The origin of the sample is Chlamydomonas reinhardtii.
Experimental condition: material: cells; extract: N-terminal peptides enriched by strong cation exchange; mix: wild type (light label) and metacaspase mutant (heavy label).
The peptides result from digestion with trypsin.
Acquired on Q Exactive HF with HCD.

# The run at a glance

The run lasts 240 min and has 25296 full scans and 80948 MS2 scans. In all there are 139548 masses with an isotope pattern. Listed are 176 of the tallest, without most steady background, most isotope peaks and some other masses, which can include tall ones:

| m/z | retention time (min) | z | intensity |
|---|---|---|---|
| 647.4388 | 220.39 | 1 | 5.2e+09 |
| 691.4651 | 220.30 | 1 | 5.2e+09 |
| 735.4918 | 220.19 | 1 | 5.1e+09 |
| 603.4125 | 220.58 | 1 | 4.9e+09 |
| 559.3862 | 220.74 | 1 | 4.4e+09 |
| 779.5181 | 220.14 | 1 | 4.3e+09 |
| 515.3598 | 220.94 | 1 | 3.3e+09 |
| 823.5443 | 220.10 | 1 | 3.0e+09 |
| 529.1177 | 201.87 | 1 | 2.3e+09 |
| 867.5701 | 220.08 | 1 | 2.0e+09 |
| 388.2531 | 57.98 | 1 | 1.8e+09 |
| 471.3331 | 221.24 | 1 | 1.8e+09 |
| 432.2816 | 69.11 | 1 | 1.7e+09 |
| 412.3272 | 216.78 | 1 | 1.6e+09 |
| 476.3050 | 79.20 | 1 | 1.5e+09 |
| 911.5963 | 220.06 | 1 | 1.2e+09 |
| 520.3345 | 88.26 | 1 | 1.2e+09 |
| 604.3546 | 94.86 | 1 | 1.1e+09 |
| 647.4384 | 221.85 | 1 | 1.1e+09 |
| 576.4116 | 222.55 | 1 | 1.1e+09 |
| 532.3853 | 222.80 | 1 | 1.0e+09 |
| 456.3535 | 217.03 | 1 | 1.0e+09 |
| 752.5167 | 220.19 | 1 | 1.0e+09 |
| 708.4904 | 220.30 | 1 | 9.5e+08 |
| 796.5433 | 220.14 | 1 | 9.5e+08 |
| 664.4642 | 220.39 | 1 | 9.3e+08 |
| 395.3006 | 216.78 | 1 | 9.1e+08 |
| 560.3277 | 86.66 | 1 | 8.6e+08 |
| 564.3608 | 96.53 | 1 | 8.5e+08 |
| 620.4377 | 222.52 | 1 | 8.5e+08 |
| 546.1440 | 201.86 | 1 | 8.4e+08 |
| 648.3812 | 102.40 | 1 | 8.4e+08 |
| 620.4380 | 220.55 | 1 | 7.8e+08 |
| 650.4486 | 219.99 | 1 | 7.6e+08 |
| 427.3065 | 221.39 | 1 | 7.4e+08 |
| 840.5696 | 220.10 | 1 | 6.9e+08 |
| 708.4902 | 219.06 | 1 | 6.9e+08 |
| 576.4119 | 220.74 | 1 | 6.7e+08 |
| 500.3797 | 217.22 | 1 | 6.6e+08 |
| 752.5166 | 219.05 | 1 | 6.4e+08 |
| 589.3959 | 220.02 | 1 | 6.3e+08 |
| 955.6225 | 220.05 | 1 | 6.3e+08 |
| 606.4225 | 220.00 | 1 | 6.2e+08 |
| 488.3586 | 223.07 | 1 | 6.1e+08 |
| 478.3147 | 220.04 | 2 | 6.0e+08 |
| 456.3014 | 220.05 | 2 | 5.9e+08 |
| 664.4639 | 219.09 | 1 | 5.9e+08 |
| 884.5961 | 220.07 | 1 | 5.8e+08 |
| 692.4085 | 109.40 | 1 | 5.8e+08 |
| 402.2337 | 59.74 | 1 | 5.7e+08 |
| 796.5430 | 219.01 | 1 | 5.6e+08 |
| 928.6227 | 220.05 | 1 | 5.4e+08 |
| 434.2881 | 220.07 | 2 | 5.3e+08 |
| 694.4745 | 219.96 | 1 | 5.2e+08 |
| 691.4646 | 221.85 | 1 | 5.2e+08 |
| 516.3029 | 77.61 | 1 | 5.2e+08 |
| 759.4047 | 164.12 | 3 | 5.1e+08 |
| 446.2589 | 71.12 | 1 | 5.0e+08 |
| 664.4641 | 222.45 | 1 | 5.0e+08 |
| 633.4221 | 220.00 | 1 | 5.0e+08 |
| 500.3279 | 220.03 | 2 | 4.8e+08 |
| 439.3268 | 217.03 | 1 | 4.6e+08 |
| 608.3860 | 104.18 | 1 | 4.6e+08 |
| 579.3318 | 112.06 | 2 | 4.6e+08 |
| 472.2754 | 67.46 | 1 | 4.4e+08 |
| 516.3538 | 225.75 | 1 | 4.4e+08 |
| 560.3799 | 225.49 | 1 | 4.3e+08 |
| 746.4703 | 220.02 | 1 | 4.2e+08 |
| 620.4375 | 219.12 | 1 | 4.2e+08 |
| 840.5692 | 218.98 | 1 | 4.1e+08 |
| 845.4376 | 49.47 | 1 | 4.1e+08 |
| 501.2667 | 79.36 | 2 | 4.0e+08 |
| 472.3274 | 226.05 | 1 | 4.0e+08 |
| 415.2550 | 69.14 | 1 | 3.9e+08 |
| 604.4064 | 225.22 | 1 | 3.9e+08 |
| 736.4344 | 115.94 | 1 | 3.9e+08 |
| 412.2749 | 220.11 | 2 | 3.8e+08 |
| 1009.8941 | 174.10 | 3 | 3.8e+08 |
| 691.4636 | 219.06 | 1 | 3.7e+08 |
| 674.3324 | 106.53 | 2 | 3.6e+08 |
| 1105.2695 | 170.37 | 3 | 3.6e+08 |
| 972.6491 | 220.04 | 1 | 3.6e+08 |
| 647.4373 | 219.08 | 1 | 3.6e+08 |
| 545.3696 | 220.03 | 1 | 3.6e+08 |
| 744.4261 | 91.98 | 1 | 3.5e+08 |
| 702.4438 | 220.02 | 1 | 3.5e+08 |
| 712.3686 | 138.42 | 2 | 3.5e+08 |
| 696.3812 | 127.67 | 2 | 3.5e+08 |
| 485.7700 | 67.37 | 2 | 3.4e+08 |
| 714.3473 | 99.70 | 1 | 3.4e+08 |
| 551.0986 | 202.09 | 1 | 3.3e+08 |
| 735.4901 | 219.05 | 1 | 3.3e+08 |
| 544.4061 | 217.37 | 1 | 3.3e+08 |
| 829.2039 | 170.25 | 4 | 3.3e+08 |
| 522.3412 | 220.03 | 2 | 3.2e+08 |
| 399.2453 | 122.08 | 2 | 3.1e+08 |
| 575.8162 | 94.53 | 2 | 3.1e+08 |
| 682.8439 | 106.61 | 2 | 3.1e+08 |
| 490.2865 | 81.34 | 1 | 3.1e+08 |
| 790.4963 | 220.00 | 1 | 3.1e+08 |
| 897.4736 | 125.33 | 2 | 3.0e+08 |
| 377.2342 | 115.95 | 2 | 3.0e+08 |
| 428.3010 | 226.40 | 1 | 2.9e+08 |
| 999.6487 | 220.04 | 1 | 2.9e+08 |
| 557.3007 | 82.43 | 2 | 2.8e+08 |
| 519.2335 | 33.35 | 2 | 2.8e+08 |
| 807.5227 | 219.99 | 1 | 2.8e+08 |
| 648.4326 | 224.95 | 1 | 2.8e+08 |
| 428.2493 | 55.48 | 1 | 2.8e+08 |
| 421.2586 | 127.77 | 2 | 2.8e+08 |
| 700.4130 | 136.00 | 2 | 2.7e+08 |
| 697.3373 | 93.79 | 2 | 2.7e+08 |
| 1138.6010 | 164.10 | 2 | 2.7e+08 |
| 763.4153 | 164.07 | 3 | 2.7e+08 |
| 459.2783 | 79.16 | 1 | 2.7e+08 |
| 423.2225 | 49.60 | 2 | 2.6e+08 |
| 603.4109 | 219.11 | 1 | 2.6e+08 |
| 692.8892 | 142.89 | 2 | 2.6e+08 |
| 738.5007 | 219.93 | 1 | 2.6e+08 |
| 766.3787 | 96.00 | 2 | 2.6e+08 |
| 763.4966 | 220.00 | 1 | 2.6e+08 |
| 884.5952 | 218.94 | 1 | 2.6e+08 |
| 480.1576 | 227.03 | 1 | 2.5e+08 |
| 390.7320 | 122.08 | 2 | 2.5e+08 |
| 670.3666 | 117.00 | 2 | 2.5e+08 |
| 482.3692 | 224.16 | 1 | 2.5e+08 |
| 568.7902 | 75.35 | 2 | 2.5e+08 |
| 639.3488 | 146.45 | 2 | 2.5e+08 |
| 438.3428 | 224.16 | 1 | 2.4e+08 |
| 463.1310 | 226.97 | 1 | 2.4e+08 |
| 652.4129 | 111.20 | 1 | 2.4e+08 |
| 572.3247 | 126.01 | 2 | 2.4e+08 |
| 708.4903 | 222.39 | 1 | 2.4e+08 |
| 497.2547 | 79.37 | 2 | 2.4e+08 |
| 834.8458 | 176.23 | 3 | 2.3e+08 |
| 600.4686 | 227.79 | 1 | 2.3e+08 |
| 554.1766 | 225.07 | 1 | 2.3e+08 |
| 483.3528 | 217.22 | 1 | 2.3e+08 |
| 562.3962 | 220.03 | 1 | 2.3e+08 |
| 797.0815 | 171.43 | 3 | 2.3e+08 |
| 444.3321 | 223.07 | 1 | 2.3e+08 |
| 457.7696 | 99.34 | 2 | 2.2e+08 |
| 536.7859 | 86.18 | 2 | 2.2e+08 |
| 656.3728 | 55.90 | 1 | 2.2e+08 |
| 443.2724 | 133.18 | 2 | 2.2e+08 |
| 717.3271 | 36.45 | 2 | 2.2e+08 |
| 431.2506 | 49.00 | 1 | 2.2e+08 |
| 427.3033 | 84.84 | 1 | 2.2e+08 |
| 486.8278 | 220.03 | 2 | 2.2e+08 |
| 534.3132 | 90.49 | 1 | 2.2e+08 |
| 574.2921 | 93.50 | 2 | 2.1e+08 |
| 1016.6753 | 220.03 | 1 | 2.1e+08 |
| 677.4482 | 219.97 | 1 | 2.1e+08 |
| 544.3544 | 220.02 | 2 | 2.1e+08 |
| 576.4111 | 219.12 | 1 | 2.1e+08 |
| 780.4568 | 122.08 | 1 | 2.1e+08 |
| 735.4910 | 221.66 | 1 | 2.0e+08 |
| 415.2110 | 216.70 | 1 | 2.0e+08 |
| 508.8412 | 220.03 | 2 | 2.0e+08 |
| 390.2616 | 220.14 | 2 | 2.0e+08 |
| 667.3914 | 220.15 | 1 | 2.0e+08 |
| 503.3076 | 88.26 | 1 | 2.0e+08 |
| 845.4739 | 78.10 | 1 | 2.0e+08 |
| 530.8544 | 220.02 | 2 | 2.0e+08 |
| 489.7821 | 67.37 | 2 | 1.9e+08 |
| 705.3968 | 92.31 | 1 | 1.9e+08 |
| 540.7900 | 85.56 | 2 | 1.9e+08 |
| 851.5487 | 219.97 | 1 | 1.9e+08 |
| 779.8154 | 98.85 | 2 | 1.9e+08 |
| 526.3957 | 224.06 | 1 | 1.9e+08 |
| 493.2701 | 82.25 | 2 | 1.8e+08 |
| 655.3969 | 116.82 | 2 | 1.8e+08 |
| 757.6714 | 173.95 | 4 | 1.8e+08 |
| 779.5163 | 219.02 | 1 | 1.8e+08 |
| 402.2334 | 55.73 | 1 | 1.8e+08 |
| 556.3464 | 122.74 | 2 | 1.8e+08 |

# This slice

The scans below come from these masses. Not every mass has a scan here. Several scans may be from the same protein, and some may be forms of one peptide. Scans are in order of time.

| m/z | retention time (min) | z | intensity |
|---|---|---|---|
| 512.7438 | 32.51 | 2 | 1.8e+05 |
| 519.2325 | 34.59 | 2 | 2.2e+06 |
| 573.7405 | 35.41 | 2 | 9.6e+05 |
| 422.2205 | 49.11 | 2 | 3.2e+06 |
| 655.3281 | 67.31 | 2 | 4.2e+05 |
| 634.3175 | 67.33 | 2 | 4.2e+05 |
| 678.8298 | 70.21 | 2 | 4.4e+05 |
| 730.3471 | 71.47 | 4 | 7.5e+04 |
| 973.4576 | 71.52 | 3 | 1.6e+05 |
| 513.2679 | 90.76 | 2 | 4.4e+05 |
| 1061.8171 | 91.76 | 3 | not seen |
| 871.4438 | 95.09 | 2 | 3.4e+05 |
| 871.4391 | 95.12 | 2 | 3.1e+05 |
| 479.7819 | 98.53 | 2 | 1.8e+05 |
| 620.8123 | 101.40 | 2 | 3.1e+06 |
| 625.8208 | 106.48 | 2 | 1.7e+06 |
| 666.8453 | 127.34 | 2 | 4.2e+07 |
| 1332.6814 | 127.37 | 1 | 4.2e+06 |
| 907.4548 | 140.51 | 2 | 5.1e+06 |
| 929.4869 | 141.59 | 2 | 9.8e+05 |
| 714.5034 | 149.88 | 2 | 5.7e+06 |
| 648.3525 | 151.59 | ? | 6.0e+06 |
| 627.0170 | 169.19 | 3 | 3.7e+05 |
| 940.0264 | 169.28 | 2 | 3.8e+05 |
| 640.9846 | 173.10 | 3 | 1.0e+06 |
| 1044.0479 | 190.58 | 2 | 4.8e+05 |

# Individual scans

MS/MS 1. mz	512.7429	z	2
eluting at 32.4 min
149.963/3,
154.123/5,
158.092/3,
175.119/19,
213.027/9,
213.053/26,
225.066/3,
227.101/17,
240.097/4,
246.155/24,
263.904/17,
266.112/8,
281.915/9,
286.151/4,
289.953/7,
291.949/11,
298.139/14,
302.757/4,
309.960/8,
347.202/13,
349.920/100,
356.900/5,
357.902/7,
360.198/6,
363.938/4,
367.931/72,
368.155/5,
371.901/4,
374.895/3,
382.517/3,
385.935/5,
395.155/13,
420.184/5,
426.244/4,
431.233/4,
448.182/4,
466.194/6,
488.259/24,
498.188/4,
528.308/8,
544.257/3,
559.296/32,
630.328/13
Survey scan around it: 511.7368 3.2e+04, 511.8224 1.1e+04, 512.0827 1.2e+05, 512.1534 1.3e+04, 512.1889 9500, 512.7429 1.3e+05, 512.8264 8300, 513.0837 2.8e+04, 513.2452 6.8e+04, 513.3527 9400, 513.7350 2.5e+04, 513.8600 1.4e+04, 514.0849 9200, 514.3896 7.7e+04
Annotated peaks: 175.119 y1 +R, 360.198 y4 +GAG, 431.233 y5 +A, 488.259 y6 +G, 559.296 y7 +A, 630.328 y8 +A, 266.112 b3 +(-17.03)-QGP, 395.155 b4 +E, 466.194 b5 +A, 158.092 y1-NH3, 286.151 y3-NH3, 448.182 b5-H2O, 298.139 int(PEA)
Best match: (-17.03)-QGPEAAGAGAGR (99%)

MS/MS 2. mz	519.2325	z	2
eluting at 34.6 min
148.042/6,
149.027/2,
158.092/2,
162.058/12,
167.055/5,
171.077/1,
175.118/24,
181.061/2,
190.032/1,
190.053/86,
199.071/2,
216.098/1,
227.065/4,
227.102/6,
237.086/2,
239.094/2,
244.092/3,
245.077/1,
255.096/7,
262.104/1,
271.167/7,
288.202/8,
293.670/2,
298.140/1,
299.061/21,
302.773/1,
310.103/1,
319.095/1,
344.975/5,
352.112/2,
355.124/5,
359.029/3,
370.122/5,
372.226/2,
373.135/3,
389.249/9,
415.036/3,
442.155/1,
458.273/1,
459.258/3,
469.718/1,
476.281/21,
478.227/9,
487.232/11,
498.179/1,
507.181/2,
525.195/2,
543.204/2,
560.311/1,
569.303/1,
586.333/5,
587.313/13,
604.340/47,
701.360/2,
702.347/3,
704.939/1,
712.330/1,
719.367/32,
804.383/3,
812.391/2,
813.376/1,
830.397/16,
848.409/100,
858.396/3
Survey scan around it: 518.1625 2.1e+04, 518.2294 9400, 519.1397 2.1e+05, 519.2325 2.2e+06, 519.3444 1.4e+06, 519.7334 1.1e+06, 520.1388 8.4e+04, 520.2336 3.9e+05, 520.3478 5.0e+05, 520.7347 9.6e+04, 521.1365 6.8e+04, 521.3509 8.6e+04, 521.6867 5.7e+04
Annotated peaks: 175.118 y1 +R, 288.202 y2 +I, 389.249 y3 +T, 476.281 y4 +S, 604.340 y5 +Q, 719.367 y6 +D, 848.409 y7 +E, 190.053 b1 +(+42.01)-M(+15.99), 319.095 b2 +E, 158.092 y1-NH3, 372.226 y3-NH3, 458.273 y4-H2O, 459.258 y4-NH3, 586.333 y5-H2O, 587.313 y5-NH3, 293.670 y5-H2O^2, 701.360 y6-H2O, 830.397 y7-H2O, 255.096 b2-CH4SO, 370.122 b3-CH4SO, 498.179 b4-CH4SO, 162.058 a1, 487.232 p-CH4SO^2, 216.098 int(QS), 227.065 int(ED-H2O), 244.092 int(DQ), 245.077 int(ED), 355.124 int(EDQ-H2O), 373.135 int(EDQ)
Best match: (+42.01)-M(+15.99)EDQSTIR (99%)

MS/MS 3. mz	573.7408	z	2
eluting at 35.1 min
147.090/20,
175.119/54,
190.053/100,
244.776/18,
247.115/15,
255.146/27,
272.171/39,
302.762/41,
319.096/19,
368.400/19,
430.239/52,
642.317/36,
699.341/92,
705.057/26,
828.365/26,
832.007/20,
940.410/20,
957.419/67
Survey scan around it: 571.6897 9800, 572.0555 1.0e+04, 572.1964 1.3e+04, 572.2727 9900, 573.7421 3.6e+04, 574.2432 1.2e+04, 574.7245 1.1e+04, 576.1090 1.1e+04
Annotated peaks: 175.119 y1 +R, 272.171 y2 +P, 430.239 y4 +GT, 642.317 y6 +PD, 699.341 y7 +G, 957.419 y9 +EE, 190.053 b1 +(+42.01)-M(+15.99), 319.096 b2 +E, 255.146 y2-NH3
Best match: (+42.01)-M(+15.99)EEGPDGTPR (99%)

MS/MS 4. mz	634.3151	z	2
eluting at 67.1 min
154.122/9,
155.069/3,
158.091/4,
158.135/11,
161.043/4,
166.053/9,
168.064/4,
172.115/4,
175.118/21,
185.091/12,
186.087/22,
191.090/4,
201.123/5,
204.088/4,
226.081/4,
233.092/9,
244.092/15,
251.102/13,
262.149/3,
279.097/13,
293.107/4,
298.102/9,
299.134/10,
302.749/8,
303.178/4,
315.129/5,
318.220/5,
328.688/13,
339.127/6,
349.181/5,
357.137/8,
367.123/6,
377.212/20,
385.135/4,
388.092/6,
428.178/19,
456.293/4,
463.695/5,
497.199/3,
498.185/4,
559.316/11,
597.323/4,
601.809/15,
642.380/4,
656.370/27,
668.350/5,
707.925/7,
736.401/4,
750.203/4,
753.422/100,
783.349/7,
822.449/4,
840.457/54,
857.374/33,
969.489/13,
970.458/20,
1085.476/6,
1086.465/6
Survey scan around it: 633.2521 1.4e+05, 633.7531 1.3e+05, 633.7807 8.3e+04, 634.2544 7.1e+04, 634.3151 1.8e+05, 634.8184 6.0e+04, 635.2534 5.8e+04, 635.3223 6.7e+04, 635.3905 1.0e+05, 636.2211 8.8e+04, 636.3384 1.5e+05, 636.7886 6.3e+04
Annotated peaks: 175.118 y1 +R, 262.149 y2 +S, 349.181 y3 +S, 559.316 y5 +PL, 656.370 y6 +P, 328.688 y6^2, 753.422 y7 +P, 377.212 y7^2, 840.457 y8 +S, 969.489 y9 +E, 185.091 b2 +(+42.01)-AA, 299.134 b3 +N, 428.178 b4 +E, 158.091 y1-NH3, 736.401 y7-NH3, 822.449 y8-H2O, 497.199 b5-H2O, 498.185 b5-NH3, 186.087 int(AN), 201.123 int(LS), 226.081 int(NE-H2O), 244.092 int(NE), 315.129 int(ANE)
Best match: (+42.01)-AANESPPPLSSR (99%)

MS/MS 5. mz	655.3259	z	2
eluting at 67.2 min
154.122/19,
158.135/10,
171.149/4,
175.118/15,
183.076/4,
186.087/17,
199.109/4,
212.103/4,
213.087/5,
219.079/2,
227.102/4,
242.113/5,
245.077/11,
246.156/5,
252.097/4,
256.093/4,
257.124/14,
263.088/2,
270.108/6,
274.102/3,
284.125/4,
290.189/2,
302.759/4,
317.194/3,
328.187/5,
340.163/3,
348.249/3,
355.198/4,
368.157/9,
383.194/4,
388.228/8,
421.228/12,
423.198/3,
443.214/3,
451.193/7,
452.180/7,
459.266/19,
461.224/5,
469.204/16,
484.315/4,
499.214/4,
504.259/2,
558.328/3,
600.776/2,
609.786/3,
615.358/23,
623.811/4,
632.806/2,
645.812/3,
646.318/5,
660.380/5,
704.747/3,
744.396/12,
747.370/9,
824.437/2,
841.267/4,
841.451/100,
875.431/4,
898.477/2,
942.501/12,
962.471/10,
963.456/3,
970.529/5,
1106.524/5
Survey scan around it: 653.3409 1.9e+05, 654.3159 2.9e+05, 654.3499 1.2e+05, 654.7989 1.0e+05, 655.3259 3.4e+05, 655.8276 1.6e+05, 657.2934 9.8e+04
Annotated peaks: 175.118 y1 +R, 246.156 y2 +A, 317.194 y3 +A, 388.228 y4 +A, 459.266 y5 +A, 558.328 y6 +V, 615.358 y7 +G, 744.396 y8 +E, 841.451 y9 +P, 421.228 y9^2, 942.501 y10 +T, 183.076 b2 +(-17.03)-QA, 368.157 b4 +GQ, 469.204 b5 +T, 451.193 b5-H2O, 452.180 b5-NH3, 212.103 a3, 340.163 a4, 646.318 p-H2O^2, 186.087 int(GQ), 199.109 int(TP), 227.102 int(PE), 257.124 int(AGQ), 284.125 int(PEG), 383.194 int(PEGV)
Best match: (-17.03)-QAGQTPEGVAAAAR (99%)

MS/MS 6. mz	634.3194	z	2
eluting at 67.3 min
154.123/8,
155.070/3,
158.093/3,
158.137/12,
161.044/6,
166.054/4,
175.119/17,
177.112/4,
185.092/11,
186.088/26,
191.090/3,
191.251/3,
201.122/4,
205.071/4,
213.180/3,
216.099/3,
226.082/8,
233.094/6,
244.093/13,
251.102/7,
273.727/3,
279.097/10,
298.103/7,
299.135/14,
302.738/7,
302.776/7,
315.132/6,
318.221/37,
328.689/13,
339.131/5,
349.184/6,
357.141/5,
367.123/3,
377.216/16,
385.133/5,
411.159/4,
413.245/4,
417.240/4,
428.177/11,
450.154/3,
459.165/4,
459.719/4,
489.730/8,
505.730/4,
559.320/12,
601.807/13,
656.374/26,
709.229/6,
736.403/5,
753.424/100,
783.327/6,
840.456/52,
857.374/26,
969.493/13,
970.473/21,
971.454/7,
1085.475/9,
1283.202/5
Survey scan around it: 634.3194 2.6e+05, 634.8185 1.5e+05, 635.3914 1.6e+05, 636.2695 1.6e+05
Same precursor as scan 4 and at about the same time. Shared peaks include scan 4's y3, y5, y6, y6^2, y7, y7^2, y8 and y9.
Annotated peaks: 175.119 y1 +R, 349.184 y3 +SS, 559.320 y5 +PL, 656.374 y6 +P, 328.689 y6^2, 753.424 y7 +P, 377.216 y7^2, 840.456 y8 +S, 969.493 y9 +E, 185.092 b2 +(+42.01)-AA, 299.135 b3 +N, 428.177 b4 +E, 158.093 y1-NH3, 736.403 y7-NH3, 186.088 int(AN), 201.122 int(LS), 216.099 int(NE-CO), 226.082 int(NE-H2O), 244.093 int(NE), 315.132 int(ANE)
Best match: (+42.01)-AANESPPPLSSR (99%)

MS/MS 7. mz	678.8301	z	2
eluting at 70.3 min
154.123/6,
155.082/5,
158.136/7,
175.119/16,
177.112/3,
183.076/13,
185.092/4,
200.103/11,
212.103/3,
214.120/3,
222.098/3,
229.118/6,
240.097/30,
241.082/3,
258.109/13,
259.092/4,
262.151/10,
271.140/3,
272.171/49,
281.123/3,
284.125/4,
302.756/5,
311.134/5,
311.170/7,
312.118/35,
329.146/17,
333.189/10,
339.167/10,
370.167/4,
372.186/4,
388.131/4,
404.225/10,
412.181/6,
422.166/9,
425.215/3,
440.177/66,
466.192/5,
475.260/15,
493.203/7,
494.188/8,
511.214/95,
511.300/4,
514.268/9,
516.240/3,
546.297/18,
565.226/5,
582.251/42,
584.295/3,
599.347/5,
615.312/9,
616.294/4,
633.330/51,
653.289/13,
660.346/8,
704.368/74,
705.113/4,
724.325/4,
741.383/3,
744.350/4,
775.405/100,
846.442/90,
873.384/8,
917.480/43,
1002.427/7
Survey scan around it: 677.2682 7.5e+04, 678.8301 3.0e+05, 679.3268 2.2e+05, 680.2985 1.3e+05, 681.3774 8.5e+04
Annotated peaks: 175.119 y1 +R, 262.151 y2 +S, 333.189 y3 +A, 404.225 y4 +A, 475.260 y5 +A, 546.297 y6 +A, 633.330 y7 +S, 704.368 y8 +A, 775.405 y9 +A, 846.442 y10 +A, 917.480 y11 +A, 183.076 b2 +(-17.03)-QA, 312.118 b3 +E, 440.177 b4 +Q, 511.214 b5 +A, 582.251 b6 +A, 653.289 b7 +A, 724.325 b8 +A, 514.268 y12-H2O^2, 422.166 b4-H2O, 493.203 b5-H2O, 494.188 b5-NH3, 565.226 b6-NH3, 155.082 a2, 284.125 a3, 412.181 a4, 200.103 int(QA), 214.120 int(AAA), 240.097 int(EQ-H2O), 258.109 int(EQ), 271.140 int(QAA), 311.134 int(AEQ-H2O), 329.146 int(AEQ)
Best match: (-17.03)-QAEQAAAASAAAASR (99%)

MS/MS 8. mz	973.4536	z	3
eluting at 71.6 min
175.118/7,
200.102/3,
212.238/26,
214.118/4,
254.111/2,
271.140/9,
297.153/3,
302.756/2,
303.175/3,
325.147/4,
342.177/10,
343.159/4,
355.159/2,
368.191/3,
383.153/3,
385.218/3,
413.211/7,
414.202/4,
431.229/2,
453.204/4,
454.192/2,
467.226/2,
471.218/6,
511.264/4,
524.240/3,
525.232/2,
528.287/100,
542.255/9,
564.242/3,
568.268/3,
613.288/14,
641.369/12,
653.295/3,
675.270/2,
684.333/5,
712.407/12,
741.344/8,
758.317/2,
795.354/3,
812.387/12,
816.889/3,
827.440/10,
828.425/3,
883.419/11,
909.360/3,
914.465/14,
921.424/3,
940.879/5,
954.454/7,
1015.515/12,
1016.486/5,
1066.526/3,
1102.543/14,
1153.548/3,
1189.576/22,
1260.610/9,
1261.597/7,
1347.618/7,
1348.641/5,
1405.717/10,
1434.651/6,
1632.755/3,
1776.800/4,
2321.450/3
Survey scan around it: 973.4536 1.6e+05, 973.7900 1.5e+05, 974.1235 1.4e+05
Annotated peaks: 175.118 y1 +R, 303.175 y2 +Q, 431.229 y3 +Q, 528.287 y4 +P, 641.369 y5 +L, 712.407 y6 +A, 827.440 y7 +D, 914.465 y8 +S, 1015.515 y9 +T, 1102.543 y10 +S, 1189.576 y11 +S, 1260.610 y12 +A, 1632.755 y16, 816.889 y16^2, 1153.548 y24^2, 271.140 b3 +AAQ, 342.177 b4 +A, 413.211 b5 +A, 542.255 b6 +E, 613.288 b7 +A, 741.344 b8 +Q, 812.387 b9 +A, 883.419 b10 +A, 954.454 b11 +A, 414.202 y3-NH3, 511.264 y4-NH3, 254.111 b3-NH3, 325.147 b4-NH3, 524.240 b6-H2O, 525.232 b6-NH3, 795.354 b9-NH3, 385.218 a5, 200.102 int(AQ), 214.118 int(AAA), 343.159 int(AAEA)
Best match: AAQAAEAQAAASTSGPTSSASSTSDALPQQR (99%)

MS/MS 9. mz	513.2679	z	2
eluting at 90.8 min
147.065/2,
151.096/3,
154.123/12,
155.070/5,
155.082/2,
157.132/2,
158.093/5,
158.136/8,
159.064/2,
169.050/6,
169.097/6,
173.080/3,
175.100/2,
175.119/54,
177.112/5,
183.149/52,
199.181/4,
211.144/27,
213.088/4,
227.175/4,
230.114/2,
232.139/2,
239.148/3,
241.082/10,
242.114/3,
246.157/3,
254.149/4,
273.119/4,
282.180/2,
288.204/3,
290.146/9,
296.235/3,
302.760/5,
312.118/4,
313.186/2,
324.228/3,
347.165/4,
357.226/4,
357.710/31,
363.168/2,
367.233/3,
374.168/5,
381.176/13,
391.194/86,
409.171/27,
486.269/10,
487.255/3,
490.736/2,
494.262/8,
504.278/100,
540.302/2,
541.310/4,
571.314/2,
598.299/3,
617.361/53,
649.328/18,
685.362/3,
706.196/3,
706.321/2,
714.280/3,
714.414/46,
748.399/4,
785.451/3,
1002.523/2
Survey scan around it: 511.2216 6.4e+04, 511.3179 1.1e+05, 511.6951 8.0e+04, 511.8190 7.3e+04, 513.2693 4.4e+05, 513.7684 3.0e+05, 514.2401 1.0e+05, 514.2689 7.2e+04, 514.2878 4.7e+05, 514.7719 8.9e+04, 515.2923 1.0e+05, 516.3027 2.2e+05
Annotated peaks: 175.119 y1 +R, 290.146 y2 +D, 391.194 y3 +T, 504.278 y4 +I, 617.361 y5 +L, 714.414 y6 +P, 357.710 y6^2, 785.451 y7 +A, 241.082 b2 +(-17.03)-QE, 312.118 b3 +A, 409.171 b4 +P, 158.093 y1-NH3, 273.119 y2-NH3, 374.168 y3-NH3, 486.269 y4-H2O, 487.255 y4-NH3, 213.088 a2, 381.176 a4, 169.097 int(AP), 183.149 int(PL-CO), 199.181 int(LI-CO), 211.144 int(PL), 227.175 int(LI), 282.180 int(APL), 324.228 int(PLI), 540.302 int(PLITD)
Best match: (-17.03)-QEAPLITDR (99%)

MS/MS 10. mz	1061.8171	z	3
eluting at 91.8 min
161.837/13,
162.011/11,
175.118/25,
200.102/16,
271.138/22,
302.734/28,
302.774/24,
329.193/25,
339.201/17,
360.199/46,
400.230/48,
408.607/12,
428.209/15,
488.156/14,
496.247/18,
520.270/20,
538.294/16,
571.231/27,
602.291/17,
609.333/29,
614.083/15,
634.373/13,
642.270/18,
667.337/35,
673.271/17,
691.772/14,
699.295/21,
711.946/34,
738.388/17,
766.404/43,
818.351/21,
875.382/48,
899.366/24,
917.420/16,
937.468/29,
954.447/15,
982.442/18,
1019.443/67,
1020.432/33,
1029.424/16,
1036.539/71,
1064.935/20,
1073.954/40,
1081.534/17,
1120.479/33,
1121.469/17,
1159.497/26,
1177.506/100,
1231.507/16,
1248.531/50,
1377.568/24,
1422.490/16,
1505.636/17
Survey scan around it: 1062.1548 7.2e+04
Annotated peaks: 175.118 y1 +R, 329.193 y3 +GP, 400.230 y4 +A, 602.291 y6 +SD, 818.351 y8 +SE, 875.382 y9 +G, 1019.443 y11 +GS, 1120.479 y12 +T, 1177.506 y13 +G, 1248.531 y14 +A, 1377.568 y15 +E, 1505.636 y17 +GA, 1073.954 y24^2, 271.138 b3 +AAQ, 496.247 b6 +PGA, 609.333 b7 +L, 937.468 b10 +QAE, 1036.539 b11 +V, 1159.497 y13-H2O, 1231.507 y14-NH3, 1064.935 y24-H2O^2, 200.102 int(AQ), 339.201 int(PGAL), 428.209 int(QAEV), 538.294 int(PGALQA), 571.231 int(PEASGE)
Best match: AAQPGALQAEVPEASGEAGAEAGTGSGSESDAGPR at M+1 (99%)

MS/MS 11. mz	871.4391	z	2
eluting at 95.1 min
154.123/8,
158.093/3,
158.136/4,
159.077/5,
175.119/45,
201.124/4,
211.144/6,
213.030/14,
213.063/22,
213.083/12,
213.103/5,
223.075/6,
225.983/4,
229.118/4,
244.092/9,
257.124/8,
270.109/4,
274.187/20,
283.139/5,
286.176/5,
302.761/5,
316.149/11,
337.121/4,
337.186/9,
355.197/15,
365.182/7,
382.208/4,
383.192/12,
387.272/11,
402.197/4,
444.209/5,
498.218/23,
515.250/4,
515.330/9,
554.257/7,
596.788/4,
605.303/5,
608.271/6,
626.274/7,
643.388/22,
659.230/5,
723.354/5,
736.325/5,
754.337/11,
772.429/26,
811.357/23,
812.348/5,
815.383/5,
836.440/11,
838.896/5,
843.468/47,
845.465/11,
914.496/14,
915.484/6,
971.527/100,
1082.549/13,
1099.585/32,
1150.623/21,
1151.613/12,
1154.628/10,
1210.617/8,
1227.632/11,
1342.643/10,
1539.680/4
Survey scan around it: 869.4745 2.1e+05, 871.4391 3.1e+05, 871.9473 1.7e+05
Annotated peaks: 175.119 y1 +R, 274.187 y2 +V, 387.272 y3 +L, 515.330 y4 +Q, 643.388 y5 +Q, 772.429 y6 +E, 843.468 y7 +A, 914.496 y8 +A, 971.527 y9 +G, 1099.585 y10 +Q, 1227.632 y11 +Q, 515.250 b5, 158.093 y1-NH3, 1082.549 y10-NH3, 1210.617 y11-NH3, 270.109 b3-NH3, 382.208 b4-H2O, 383.192 b4-NH3, 498.218 b5-NH3, 626.274 b6-NH3, 754.337 b7-NH3, 811.357 b8-NH3, 159.077 int(AS), 201.124 int(SL), 229.118 int(LD), 244.092 int(DQ), 257.124 int(QQ), 316.149 int(SLD), 444.209 int(SLDQ)
Best match: QASLDQQGAAEQQLVR (99%)

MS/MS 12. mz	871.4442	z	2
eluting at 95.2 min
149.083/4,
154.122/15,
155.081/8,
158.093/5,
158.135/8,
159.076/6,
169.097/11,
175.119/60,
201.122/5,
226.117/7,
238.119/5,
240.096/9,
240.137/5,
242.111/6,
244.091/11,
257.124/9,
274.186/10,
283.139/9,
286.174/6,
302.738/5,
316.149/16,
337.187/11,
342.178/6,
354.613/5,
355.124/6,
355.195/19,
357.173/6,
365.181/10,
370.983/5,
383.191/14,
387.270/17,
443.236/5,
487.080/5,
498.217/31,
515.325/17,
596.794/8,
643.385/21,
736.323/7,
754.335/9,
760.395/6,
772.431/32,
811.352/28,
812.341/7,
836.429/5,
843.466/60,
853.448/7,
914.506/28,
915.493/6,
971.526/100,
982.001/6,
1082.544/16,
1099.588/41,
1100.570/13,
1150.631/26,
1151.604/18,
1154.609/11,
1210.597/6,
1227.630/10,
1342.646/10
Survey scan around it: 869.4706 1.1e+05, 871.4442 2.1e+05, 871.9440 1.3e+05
The same precursor as scan 11 and at about the same time. Recurring here: scan 11's y4, y5, y6, y7, y8, y9, y10 and y11.
Annotated peaks: 175.119 y1 +R, 274.186 y2 +V, 387.270 y3 +L, 515.325 y4 +Q, 643.385 y5 +Q, 772.431 y6 +E, 843.466 y7 +A, 914.506 y8 +A, 971.526 y9 +G, 1099.588 y10 +Q, 1227.630 y11 +Q, 1342.646 y12 +D, 158.093 y1-NH3, 1082.544 y10-NH3, 1210.597 y11-NH3, 383.191 b4-NH3, 498.217 b5-NH3, 754.335 b7-NH3, 811.352 b8-NH3, 159.076 int(AS), 201.122 int(SL), 244.091 int(DQ), 257.124 int(QQ), 316.149 int(SLD), 357.173 int(LDQ)
Best match: QASLDQQGAAEQQLVR (99%)

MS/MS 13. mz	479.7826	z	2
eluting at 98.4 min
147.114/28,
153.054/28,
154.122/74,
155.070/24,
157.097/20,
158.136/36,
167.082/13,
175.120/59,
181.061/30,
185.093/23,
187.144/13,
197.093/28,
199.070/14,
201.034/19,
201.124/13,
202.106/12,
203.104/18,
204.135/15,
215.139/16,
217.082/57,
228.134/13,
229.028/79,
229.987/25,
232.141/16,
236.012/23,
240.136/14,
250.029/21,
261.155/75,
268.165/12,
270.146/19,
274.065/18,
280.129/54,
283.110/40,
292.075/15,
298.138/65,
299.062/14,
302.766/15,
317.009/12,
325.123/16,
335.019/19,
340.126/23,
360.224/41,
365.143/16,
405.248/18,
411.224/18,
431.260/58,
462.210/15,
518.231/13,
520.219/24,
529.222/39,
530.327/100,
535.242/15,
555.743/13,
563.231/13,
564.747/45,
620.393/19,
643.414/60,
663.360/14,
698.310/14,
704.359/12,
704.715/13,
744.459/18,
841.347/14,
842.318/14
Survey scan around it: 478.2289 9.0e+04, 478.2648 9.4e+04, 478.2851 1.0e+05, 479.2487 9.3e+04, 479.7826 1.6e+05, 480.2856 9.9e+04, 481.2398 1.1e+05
Annotated peaks: 147.114 y1 +K, 204.135 y2 +G, 261.155 y3 +G, 360.224 y4 +V, 431.260 y5 +A, 530.327 y6 +V, 643.414 y7 +L, 744.459 y8 +T, 197.093 b2-H2O, 298.138 b3-H2O, 411.224 b4-H2O, 228.134 int(AVG)
Best match: (+42.01)-ATTLVAVGGK (99%)

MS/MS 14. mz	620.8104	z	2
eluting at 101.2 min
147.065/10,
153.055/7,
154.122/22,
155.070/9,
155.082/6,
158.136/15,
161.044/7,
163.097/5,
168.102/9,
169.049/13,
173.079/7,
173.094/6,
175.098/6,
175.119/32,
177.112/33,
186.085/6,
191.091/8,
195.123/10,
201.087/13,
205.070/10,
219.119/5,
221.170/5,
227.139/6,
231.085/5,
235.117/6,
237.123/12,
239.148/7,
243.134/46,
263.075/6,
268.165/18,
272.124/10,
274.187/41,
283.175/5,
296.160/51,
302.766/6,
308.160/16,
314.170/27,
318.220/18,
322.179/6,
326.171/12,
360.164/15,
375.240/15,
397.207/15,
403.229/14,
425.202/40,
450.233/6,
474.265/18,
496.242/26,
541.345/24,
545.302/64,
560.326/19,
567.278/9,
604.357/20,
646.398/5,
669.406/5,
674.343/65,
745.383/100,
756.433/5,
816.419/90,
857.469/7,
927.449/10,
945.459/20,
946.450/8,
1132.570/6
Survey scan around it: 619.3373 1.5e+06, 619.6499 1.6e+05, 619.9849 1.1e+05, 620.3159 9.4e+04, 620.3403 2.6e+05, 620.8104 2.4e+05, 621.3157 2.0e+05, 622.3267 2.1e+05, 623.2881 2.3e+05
Annotated peaks: 175.119 y1 +R, 274.187 y2 +V, 403.229 y3 +E, 474.265 y4 +A, 545.302 y5 +A, 674.343 y6 +E, 745.383 y7 +A, 816.419 y8 +A, 945.459 y9 +E, 296.160 b3 +(-17.03)-QAL, 425.202 b4 +E, 496.242 b5 +A, 567.278 b6 +A, 927.449 y9-H2O, 155.082 a2, 268.165 a3, 397.207 a4, 201.087 int(EA), 243.134 int(LE), 272.124 int(EAA), 314.170 int(ALE)
Best match: (-17.03)-QALEAAEAAEVR (99%)

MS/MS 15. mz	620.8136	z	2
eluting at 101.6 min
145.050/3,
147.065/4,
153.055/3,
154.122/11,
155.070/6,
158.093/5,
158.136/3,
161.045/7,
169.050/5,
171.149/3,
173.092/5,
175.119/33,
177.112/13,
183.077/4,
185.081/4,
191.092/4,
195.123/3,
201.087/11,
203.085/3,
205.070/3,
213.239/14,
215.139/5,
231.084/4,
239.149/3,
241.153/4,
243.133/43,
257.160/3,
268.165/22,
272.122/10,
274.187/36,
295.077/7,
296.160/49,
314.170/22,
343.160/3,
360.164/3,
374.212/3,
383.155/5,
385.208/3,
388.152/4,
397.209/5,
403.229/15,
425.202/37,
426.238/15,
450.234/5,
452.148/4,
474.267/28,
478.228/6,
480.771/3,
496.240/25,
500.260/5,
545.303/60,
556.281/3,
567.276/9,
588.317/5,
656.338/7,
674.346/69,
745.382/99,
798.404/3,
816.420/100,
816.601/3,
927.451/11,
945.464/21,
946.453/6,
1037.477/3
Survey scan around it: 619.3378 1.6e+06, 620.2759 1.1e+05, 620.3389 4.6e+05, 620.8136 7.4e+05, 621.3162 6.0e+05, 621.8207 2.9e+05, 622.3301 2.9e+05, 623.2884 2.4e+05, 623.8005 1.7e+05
The same precursor as scan 14 and at about the same time. The peaks in common include that scan's y2, y3, y4, y5, y6, y7, y8 and y9.
Annotated peaks: 175.119 y1 +R, 274.187 y2 +V, 403.229 y3 +E, 474.267 y4 +A, 545.303 y5 +A, 674.346 y6 +E, 745.382 y7 +A, 816.420 y8 +A, 945.464 y9 +E, 183.077 b2 +(-17.03)-QA, 296.160 b3 +L, 425.202 b4 +E, 496.240 b5 +A, 567.276 b6 +A, 158.093 y1-NH3, 257.160 y2-NH3, 656.338 y6-H2O, 798.404 y8-H2O, 927.451 y9-H2O, 478.228 b5-H2O, 268.165 a3, 397.209 a4, 173.092 int(EA-CO), 201.087 int(EA), 215.139 int(LE-CO), 243.133 int(LE), 272.122 int(EAA), 314.170 int(ALE), 343.160 int(AAEA), 385.208 int(ALEA)
Best match: (-17.03)-QALEAAEAAEVR (99%)

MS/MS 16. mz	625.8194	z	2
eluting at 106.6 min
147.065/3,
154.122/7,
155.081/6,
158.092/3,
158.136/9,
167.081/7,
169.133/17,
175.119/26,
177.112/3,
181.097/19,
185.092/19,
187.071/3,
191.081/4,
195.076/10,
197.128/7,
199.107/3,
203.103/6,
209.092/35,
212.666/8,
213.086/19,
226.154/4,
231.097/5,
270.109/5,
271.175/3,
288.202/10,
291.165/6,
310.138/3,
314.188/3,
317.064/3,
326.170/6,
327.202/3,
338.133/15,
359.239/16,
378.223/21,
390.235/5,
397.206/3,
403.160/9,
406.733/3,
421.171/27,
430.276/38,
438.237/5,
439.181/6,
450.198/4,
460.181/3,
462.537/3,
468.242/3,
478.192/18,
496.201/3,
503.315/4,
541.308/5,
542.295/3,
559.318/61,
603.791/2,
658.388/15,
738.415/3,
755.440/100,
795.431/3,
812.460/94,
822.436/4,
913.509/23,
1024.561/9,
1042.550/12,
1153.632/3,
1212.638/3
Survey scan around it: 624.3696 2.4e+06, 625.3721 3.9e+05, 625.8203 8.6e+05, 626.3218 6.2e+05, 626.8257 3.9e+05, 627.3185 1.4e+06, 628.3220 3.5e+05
Annotated peaks: 175.119 y1 +R, 288.202 y2 +L, 359.239 y3 +A, 430.276 y4 +A, 559.318 y5 +E, 658.388 y6 +V, 755.440 y7 +P, 378.223 y7^2, 812.460 y8 +G, 406.733 y8^2, 913.509 y9 +T, 1042.550 y10 +E, 209.092 b2 +(-17.03)-QP, 338.133 b3 +E, 439.181 b4 +T, 496.201 b5 +G, 158.092 y1-NH3, 271.175 y2-NH3, 541.308 y5-H2O, 542.295 y5-NH3, 738.415 y7-NH3, 795.431 y8-NH3, 191.081 b2-H2O, 421.171 b4-H2O, 478.192 b5-H2O, 181.097 a2, 310.138 a3, 155.081 int(GP), 169.133 int(PV-CO), 197.128 int(PV), 203.103 int(ET-CO), 213.086 int(ET-H2O), 231.097 int(ET), 326.170 int(PVE), 397.206 int(PVEA), 468.242 int(PVEAA)
Best match: (-17.03)-QPETGPVEAALR (99%)

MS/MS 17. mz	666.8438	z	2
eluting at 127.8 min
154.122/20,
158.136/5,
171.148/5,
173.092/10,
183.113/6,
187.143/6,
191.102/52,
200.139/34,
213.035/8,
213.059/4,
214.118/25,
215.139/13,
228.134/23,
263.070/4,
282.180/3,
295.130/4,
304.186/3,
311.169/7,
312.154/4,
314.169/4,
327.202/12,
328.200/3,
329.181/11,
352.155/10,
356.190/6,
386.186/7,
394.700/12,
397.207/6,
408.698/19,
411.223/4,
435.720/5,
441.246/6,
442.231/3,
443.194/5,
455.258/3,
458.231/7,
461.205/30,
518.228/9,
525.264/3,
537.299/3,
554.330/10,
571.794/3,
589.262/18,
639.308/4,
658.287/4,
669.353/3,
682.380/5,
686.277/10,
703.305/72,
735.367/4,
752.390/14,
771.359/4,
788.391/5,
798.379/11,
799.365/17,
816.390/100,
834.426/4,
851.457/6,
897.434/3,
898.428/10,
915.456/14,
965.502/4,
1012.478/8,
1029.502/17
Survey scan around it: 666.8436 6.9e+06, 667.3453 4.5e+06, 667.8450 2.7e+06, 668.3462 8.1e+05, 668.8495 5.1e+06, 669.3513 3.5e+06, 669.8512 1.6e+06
Annotated peaks: 191.102 y2 +TA, 304.186 y3 +I, 263.070 b2 +M(+15.99)D, 461.205 b3 +K(+70.04), 518.228 b4 +G, 589.262 b5 +A, 703.305 b6 +N, 352.155 b6^2, 816.390 b7 +I, 408.698 b7^2, 915.456 b8 +V, 458.231 b8^2, 1029.502 b9 +N, 571.794 b10^2 +I, 173.092 y2-H2O, 397.207 b3-CH4SO, 443.194 b3-H2O, 525.264 b5-CH4SO, 639.308 b6-CH4SO, 686.277 b6-NH3, 752.390 b7-CH4SO, 798.379 b7-H2O, 799.365 b7-NH3, 851.457 b8-CH4SO, 898.428 b8-NH3, 965.502 b9-CH4SO, 1012.478 b9-NH3, 788.391 a7, 187.143 int(IT-CO), 200.139 int(NI-CO), 214.118 int(VN), 215.139 int(IT), 228.134 int(NI), 311.169 int(NIT-H2O), 314.169 int(DK(+70.04)), 327.202 int(K(+70.04)GA), 329.181 int(NIT), 356.190 int(GANI), 441.246 int(K(+70.04)GAN), 442.231 int(DK(+70.04)GA)
Best match: M(+15.99)DK(+70.04)GANIVNITA (90%)

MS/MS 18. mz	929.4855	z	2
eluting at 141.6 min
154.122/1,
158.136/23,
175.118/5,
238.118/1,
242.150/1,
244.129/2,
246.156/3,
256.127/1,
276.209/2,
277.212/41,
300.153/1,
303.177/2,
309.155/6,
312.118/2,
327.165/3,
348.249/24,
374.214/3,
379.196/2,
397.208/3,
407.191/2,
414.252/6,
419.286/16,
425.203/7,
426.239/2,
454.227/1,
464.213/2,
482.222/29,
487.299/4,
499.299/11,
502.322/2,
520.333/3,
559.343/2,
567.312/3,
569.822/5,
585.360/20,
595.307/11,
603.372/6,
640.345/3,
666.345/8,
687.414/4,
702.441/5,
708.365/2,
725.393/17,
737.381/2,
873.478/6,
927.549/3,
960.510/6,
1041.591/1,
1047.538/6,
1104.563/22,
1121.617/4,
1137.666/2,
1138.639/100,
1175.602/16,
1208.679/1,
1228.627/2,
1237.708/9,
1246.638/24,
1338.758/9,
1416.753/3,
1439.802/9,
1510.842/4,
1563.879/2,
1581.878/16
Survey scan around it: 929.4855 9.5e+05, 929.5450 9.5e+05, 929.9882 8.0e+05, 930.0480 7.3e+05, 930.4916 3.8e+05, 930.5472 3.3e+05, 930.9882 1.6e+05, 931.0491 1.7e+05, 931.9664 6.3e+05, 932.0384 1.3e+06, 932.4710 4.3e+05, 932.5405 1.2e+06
Annotated peaks: 175.118 y1 +R, 246.156 y2 +A, 374.214 y3 +Q, 487.299 y4 +L, 687.414 y6 +SI, 873.478 y8 +GE, 960.510 y9 +S, 1047.538 y10 +S, 1104.563 y11 +G, 1175.602 y12 +A, 1246.638 y13 +A, 1416.753 y15 +GI, 1228.627 y13-H2O, 312.118 b3-NH3, 425.203 b4-NH3, 482.222 b5-NH3, 595.307 b6-NH3, 666.345 b7-NH3, 737.381 b8-NH3, 242.150 int(GIA), 300.153 int(ELG)
Best match: QAELGIAAGSSGESILQAR (99%)

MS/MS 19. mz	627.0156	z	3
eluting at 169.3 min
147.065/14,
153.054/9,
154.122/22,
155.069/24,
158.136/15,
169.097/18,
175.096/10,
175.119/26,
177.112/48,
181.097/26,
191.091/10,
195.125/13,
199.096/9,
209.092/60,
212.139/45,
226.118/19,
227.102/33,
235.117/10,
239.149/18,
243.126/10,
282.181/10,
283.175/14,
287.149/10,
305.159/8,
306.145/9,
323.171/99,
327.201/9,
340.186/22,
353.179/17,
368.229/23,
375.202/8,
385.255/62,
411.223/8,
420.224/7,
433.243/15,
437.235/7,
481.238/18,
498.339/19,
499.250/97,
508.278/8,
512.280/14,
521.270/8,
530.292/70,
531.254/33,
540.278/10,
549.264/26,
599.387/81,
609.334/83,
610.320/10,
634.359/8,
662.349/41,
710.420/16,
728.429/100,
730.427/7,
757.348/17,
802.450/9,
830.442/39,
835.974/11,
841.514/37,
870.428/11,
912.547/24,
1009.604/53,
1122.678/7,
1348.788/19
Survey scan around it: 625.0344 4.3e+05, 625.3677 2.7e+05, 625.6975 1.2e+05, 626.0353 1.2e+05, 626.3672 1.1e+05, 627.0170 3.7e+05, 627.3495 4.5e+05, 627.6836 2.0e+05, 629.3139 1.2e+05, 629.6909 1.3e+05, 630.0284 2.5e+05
Annotated peaks: 175.119 y1 +R, 385.255 y3 +PL, 498.339 y4 +L, 599.387 y5 +T, 728.429 y6 +E, 841.514 y7 +I, 912.547 y8 +A, 1009.604 y9 +P, 1122.678 y10 +L, 1348.788 y12 +PE, 835.974 y15^2 +PPQ, 209.092 b2 +(-17.03)-QP, 306.145 b3 +P, 531.254 b5 +PQ, 757.348 b7 +PE, 870.428 b8 +L, 368.229 y3-NH3, 710.420 y6-H2O, 181.097 a2, 282.181 int(LPA), 323.171 int(PPQ), 340.186 int(PEL), 411.223 int(ELPA), 420.224 int(PPPQ), 508.278 int(PELPA), 549.264 int(PPQPE), 662.349 int(PPQPEL)
Best match: (-17.03)-QPPPQPELPAIETLPLR (99%)

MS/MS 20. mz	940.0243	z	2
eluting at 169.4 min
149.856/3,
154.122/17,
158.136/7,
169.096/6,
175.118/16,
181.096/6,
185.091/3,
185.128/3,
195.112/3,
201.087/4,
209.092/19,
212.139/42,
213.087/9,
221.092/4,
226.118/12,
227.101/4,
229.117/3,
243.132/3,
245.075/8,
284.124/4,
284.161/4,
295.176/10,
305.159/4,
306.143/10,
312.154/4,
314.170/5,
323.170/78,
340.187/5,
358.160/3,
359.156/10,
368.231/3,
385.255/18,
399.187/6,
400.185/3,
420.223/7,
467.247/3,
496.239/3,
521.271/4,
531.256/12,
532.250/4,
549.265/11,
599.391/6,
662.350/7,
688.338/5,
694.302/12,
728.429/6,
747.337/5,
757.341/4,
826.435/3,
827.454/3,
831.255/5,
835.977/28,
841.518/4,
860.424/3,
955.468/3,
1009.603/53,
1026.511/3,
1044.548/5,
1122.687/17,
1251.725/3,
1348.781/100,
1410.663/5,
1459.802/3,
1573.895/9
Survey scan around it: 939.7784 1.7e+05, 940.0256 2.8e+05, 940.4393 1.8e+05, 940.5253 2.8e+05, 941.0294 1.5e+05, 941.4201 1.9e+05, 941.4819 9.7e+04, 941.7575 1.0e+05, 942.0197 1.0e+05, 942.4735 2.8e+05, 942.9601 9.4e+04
The same neutral mass as scan 19, at another charge and at about the same time. The peaks in common include scan 19's y3, y5, y6, y7, y9, y10, y12 and y15^2.
Annotated peaks: 175.118 y1 +R, 385.255 y3 +PL, 599.391 y5 +TL, 728.429 y6 +E, 841.518 y7 +I, 1009.603 y9 +PA, 1122.687 y10 +L, 1251.725 y11 +E, 1348.781 y12 +P, 1573.895 y14 +PQ, 835.977 y15^2 +P, 209.092 b2 +(-17.03)-QP, 306.143 b3 +P, 531.256 b5 +PQ, 368.231 y3-NH3, 1459.802 y13-NH3, 181.096 a2, 169.096 int(PA), 185.128 int(AI), 195.112 int(PP), 226.118 int(PQ), 227.101 int(PE), 243.132 int(EL), 314.170 int(AIE), 323.170 int(PPQ), 340.187 int(PEL), 420.223 int(PPPQ), 549.265 int(PPQPE), 662.350 int(PPQPEL)
Best match: (-17.03)-QPPPQPELPAIETLPLR (99%)

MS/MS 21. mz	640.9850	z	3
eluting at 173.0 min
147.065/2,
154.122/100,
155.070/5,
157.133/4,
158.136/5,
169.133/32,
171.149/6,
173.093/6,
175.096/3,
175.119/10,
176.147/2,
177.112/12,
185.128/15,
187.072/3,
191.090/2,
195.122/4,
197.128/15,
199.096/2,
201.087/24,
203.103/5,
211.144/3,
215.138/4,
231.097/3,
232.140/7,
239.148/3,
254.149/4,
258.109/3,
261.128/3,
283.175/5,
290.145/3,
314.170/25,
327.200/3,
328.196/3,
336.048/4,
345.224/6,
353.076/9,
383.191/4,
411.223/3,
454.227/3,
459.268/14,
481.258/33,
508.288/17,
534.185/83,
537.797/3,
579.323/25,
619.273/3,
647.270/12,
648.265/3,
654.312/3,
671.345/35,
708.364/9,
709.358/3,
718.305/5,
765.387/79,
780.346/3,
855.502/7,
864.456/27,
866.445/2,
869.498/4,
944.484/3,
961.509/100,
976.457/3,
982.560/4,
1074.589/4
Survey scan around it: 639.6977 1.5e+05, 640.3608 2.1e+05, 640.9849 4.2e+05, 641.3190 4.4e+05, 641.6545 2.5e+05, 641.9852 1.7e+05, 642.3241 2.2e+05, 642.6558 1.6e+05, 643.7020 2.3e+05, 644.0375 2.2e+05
Annotated peaks: none made
Best match: no confident match

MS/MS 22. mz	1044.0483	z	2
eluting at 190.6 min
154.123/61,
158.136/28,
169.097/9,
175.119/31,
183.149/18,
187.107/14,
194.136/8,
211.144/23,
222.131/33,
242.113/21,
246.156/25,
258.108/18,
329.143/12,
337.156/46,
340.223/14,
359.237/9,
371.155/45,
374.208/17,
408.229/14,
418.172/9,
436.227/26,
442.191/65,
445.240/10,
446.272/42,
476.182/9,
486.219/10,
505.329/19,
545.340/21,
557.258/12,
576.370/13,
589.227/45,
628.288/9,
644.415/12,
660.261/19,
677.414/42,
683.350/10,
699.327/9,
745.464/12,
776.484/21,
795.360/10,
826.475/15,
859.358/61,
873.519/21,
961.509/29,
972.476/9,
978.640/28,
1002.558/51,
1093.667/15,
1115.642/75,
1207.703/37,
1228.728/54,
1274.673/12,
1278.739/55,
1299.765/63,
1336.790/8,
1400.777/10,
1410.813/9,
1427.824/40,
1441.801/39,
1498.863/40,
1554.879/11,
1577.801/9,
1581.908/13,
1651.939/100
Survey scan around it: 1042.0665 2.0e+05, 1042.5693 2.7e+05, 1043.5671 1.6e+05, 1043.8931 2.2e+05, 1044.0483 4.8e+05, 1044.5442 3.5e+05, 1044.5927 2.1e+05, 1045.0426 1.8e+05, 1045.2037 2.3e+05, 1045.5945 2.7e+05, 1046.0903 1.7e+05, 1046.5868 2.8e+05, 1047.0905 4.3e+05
Annotated peaks: 175.119 y1 +R, 246.156 y2 +A, 359.237 y3 +L, 446.272 y4 +S, 545.340 y5 +V, 644.415 y6 +V, 745.464 y7 +T, 873.519 y8 +Q, 1002.558 y9 +E, 1115.642 y10 +I, 1228.728 y11 +I, 1299.765 y12 +A, 1427.824 y13 +Q, 1498.863 y14 +A, 242.113 b2 +(+42.01)-AQ, 371.155 b3 +E, 442.191 b4 +A, 589.227 b5 +M(+15.99), 660.261 b6 +A, 859.358 b8 +QA, 1410.813 y13-NH3, 795.360 b8-CH4SO, 169.097 int(VS-H2O), 187.107 int(VS), 258.108 int(QE), 329.143 int(QEA), 418.172 int(AM(+15.99)AQ), 476.182 int(QEAM(+15.99))
Best match: (+42.01)-AQEAM(+15.99)AQAIIEQTVVSLAR (99%)

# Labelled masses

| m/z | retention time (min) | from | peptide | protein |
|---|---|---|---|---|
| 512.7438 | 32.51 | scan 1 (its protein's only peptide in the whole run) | (-17.03)-QGPEAAGAGAGR | Non-specific serine/threonine protein kinase (A0A2K3D2F6) (rests on one peptide) |
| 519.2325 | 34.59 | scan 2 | (+42.01)-M(+15.99)EDQSTIR | GBP1 |
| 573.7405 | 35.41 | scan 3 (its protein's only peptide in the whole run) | (+42.01)-M(+15.99)EEGPDGTPR | Uncharacterized protein (A8IDF2) (rests on one peptide) |
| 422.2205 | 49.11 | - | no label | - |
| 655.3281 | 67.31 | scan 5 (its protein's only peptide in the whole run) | (-17.03)-QAGQTPEGVAAAAR | Uncharacterized protein (A0A2K3DDI7) (rests on one peptide) |
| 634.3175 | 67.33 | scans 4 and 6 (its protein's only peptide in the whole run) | (+42.01)-AANESPPPLSSR | Uncharacterized protein (A0A2K3CRY1) (rests on one peptide) |
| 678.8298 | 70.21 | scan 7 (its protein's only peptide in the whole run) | (-17.03)-QAEQAAAASAAAASR | Uncharacterized protein (A0A2K3CWC1) (rests on one peptide) |
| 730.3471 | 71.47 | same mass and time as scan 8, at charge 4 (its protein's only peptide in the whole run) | AAQAAEAQAAASTSGPTSSASSTSDALPQQR | CCS1 (rests on one peptide) |
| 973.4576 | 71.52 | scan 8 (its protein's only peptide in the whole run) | AAQAAEAQAAASTSGPTSSASSTSDALPQQR | CCS1 (rests on one peptide) |
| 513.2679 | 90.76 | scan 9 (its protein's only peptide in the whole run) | (-17.03)-QEAPLITDR | psbE (rests on one peptide) |
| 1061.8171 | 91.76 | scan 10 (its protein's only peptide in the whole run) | AAQPGALQAEVPEASGEAGAEAGTGSGSESDAGPR at M+1 | CPC1 (rests on one peptide) |
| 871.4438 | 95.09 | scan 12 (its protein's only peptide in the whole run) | QASLDQQGAAEQQLVR | Uncharacterized protein (A0A2K3E0X8) (rests on one peptide) |
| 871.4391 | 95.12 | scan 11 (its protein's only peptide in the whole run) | QASLDQQGAAEQQLVR | Uncharacterized protein (A0A2K3E0X8) (rests on one peptide) |
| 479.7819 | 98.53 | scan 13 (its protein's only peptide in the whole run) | (+42.01)-ATTLVAVGGK | RRM domain-containing protein (A0A2K3DQ96) (rests on one peptide) |
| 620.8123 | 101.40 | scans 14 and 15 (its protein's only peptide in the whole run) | (-17.03)-QALEAAEAAEVR | Trichohyalin-plectin-homology domain-containing protein (A0A2K3E0E3) (rests on one peptide) |
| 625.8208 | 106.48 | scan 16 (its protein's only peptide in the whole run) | (-17.03)-QPETGPVEAALR | Uncharacterized protein (A0A2K3D6H0) (rests on one peptide) |
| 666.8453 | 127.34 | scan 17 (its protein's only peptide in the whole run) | M(+15.99)DK(+70.04)GANIVNITA | Malonyl-CoA:ACP transacylase (MAT) domain-containing protein (A0A2K3CY26) (rests on one peptide) |
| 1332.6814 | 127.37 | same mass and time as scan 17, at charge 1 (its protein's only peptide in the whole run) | M(+15.99)DK(+70.04)GANIVNITA | Malonyl-CoA:ACP transacylase (MAT) domain-containing protein (A0A2K3CY26) (rests on one peptide) |
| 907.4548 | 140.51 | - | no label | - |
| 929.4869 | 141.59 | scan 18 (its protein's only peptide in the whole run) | QAELGIAAGSSGESILQAR | Uncharacterized protein (A0A2K3DK07) (rests on one peptide) |
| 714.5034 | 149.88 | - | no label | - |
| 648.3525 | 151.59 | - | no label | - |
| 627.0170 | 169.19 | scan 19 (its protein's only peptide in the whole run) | (-17.03)-QPPPQPELPAIETLPLR | CPC1 (rests on one peptide) |
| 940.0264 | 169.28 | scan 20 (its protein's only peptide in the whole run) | (-17.03)-QPPPQPELPAIETLPLR | CPC1 (rests on one peptide) |
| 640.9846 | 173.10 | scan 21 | no label | - |
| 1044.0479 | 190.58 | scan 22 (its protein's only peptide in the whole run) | (+42.01)-AQEAM(+15.99)AQAIIEQTVVSLAR | Thioredoxin domain-containing protein (A8HMA7) (rests on one peptide) |

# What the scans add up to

- Scans 10, 19 and 20: 2 peptides of Central pair complex 1 (CPC1, Q6J4H1). These scans cover residues 579-595 and 1678-1712 of its 1929 residues.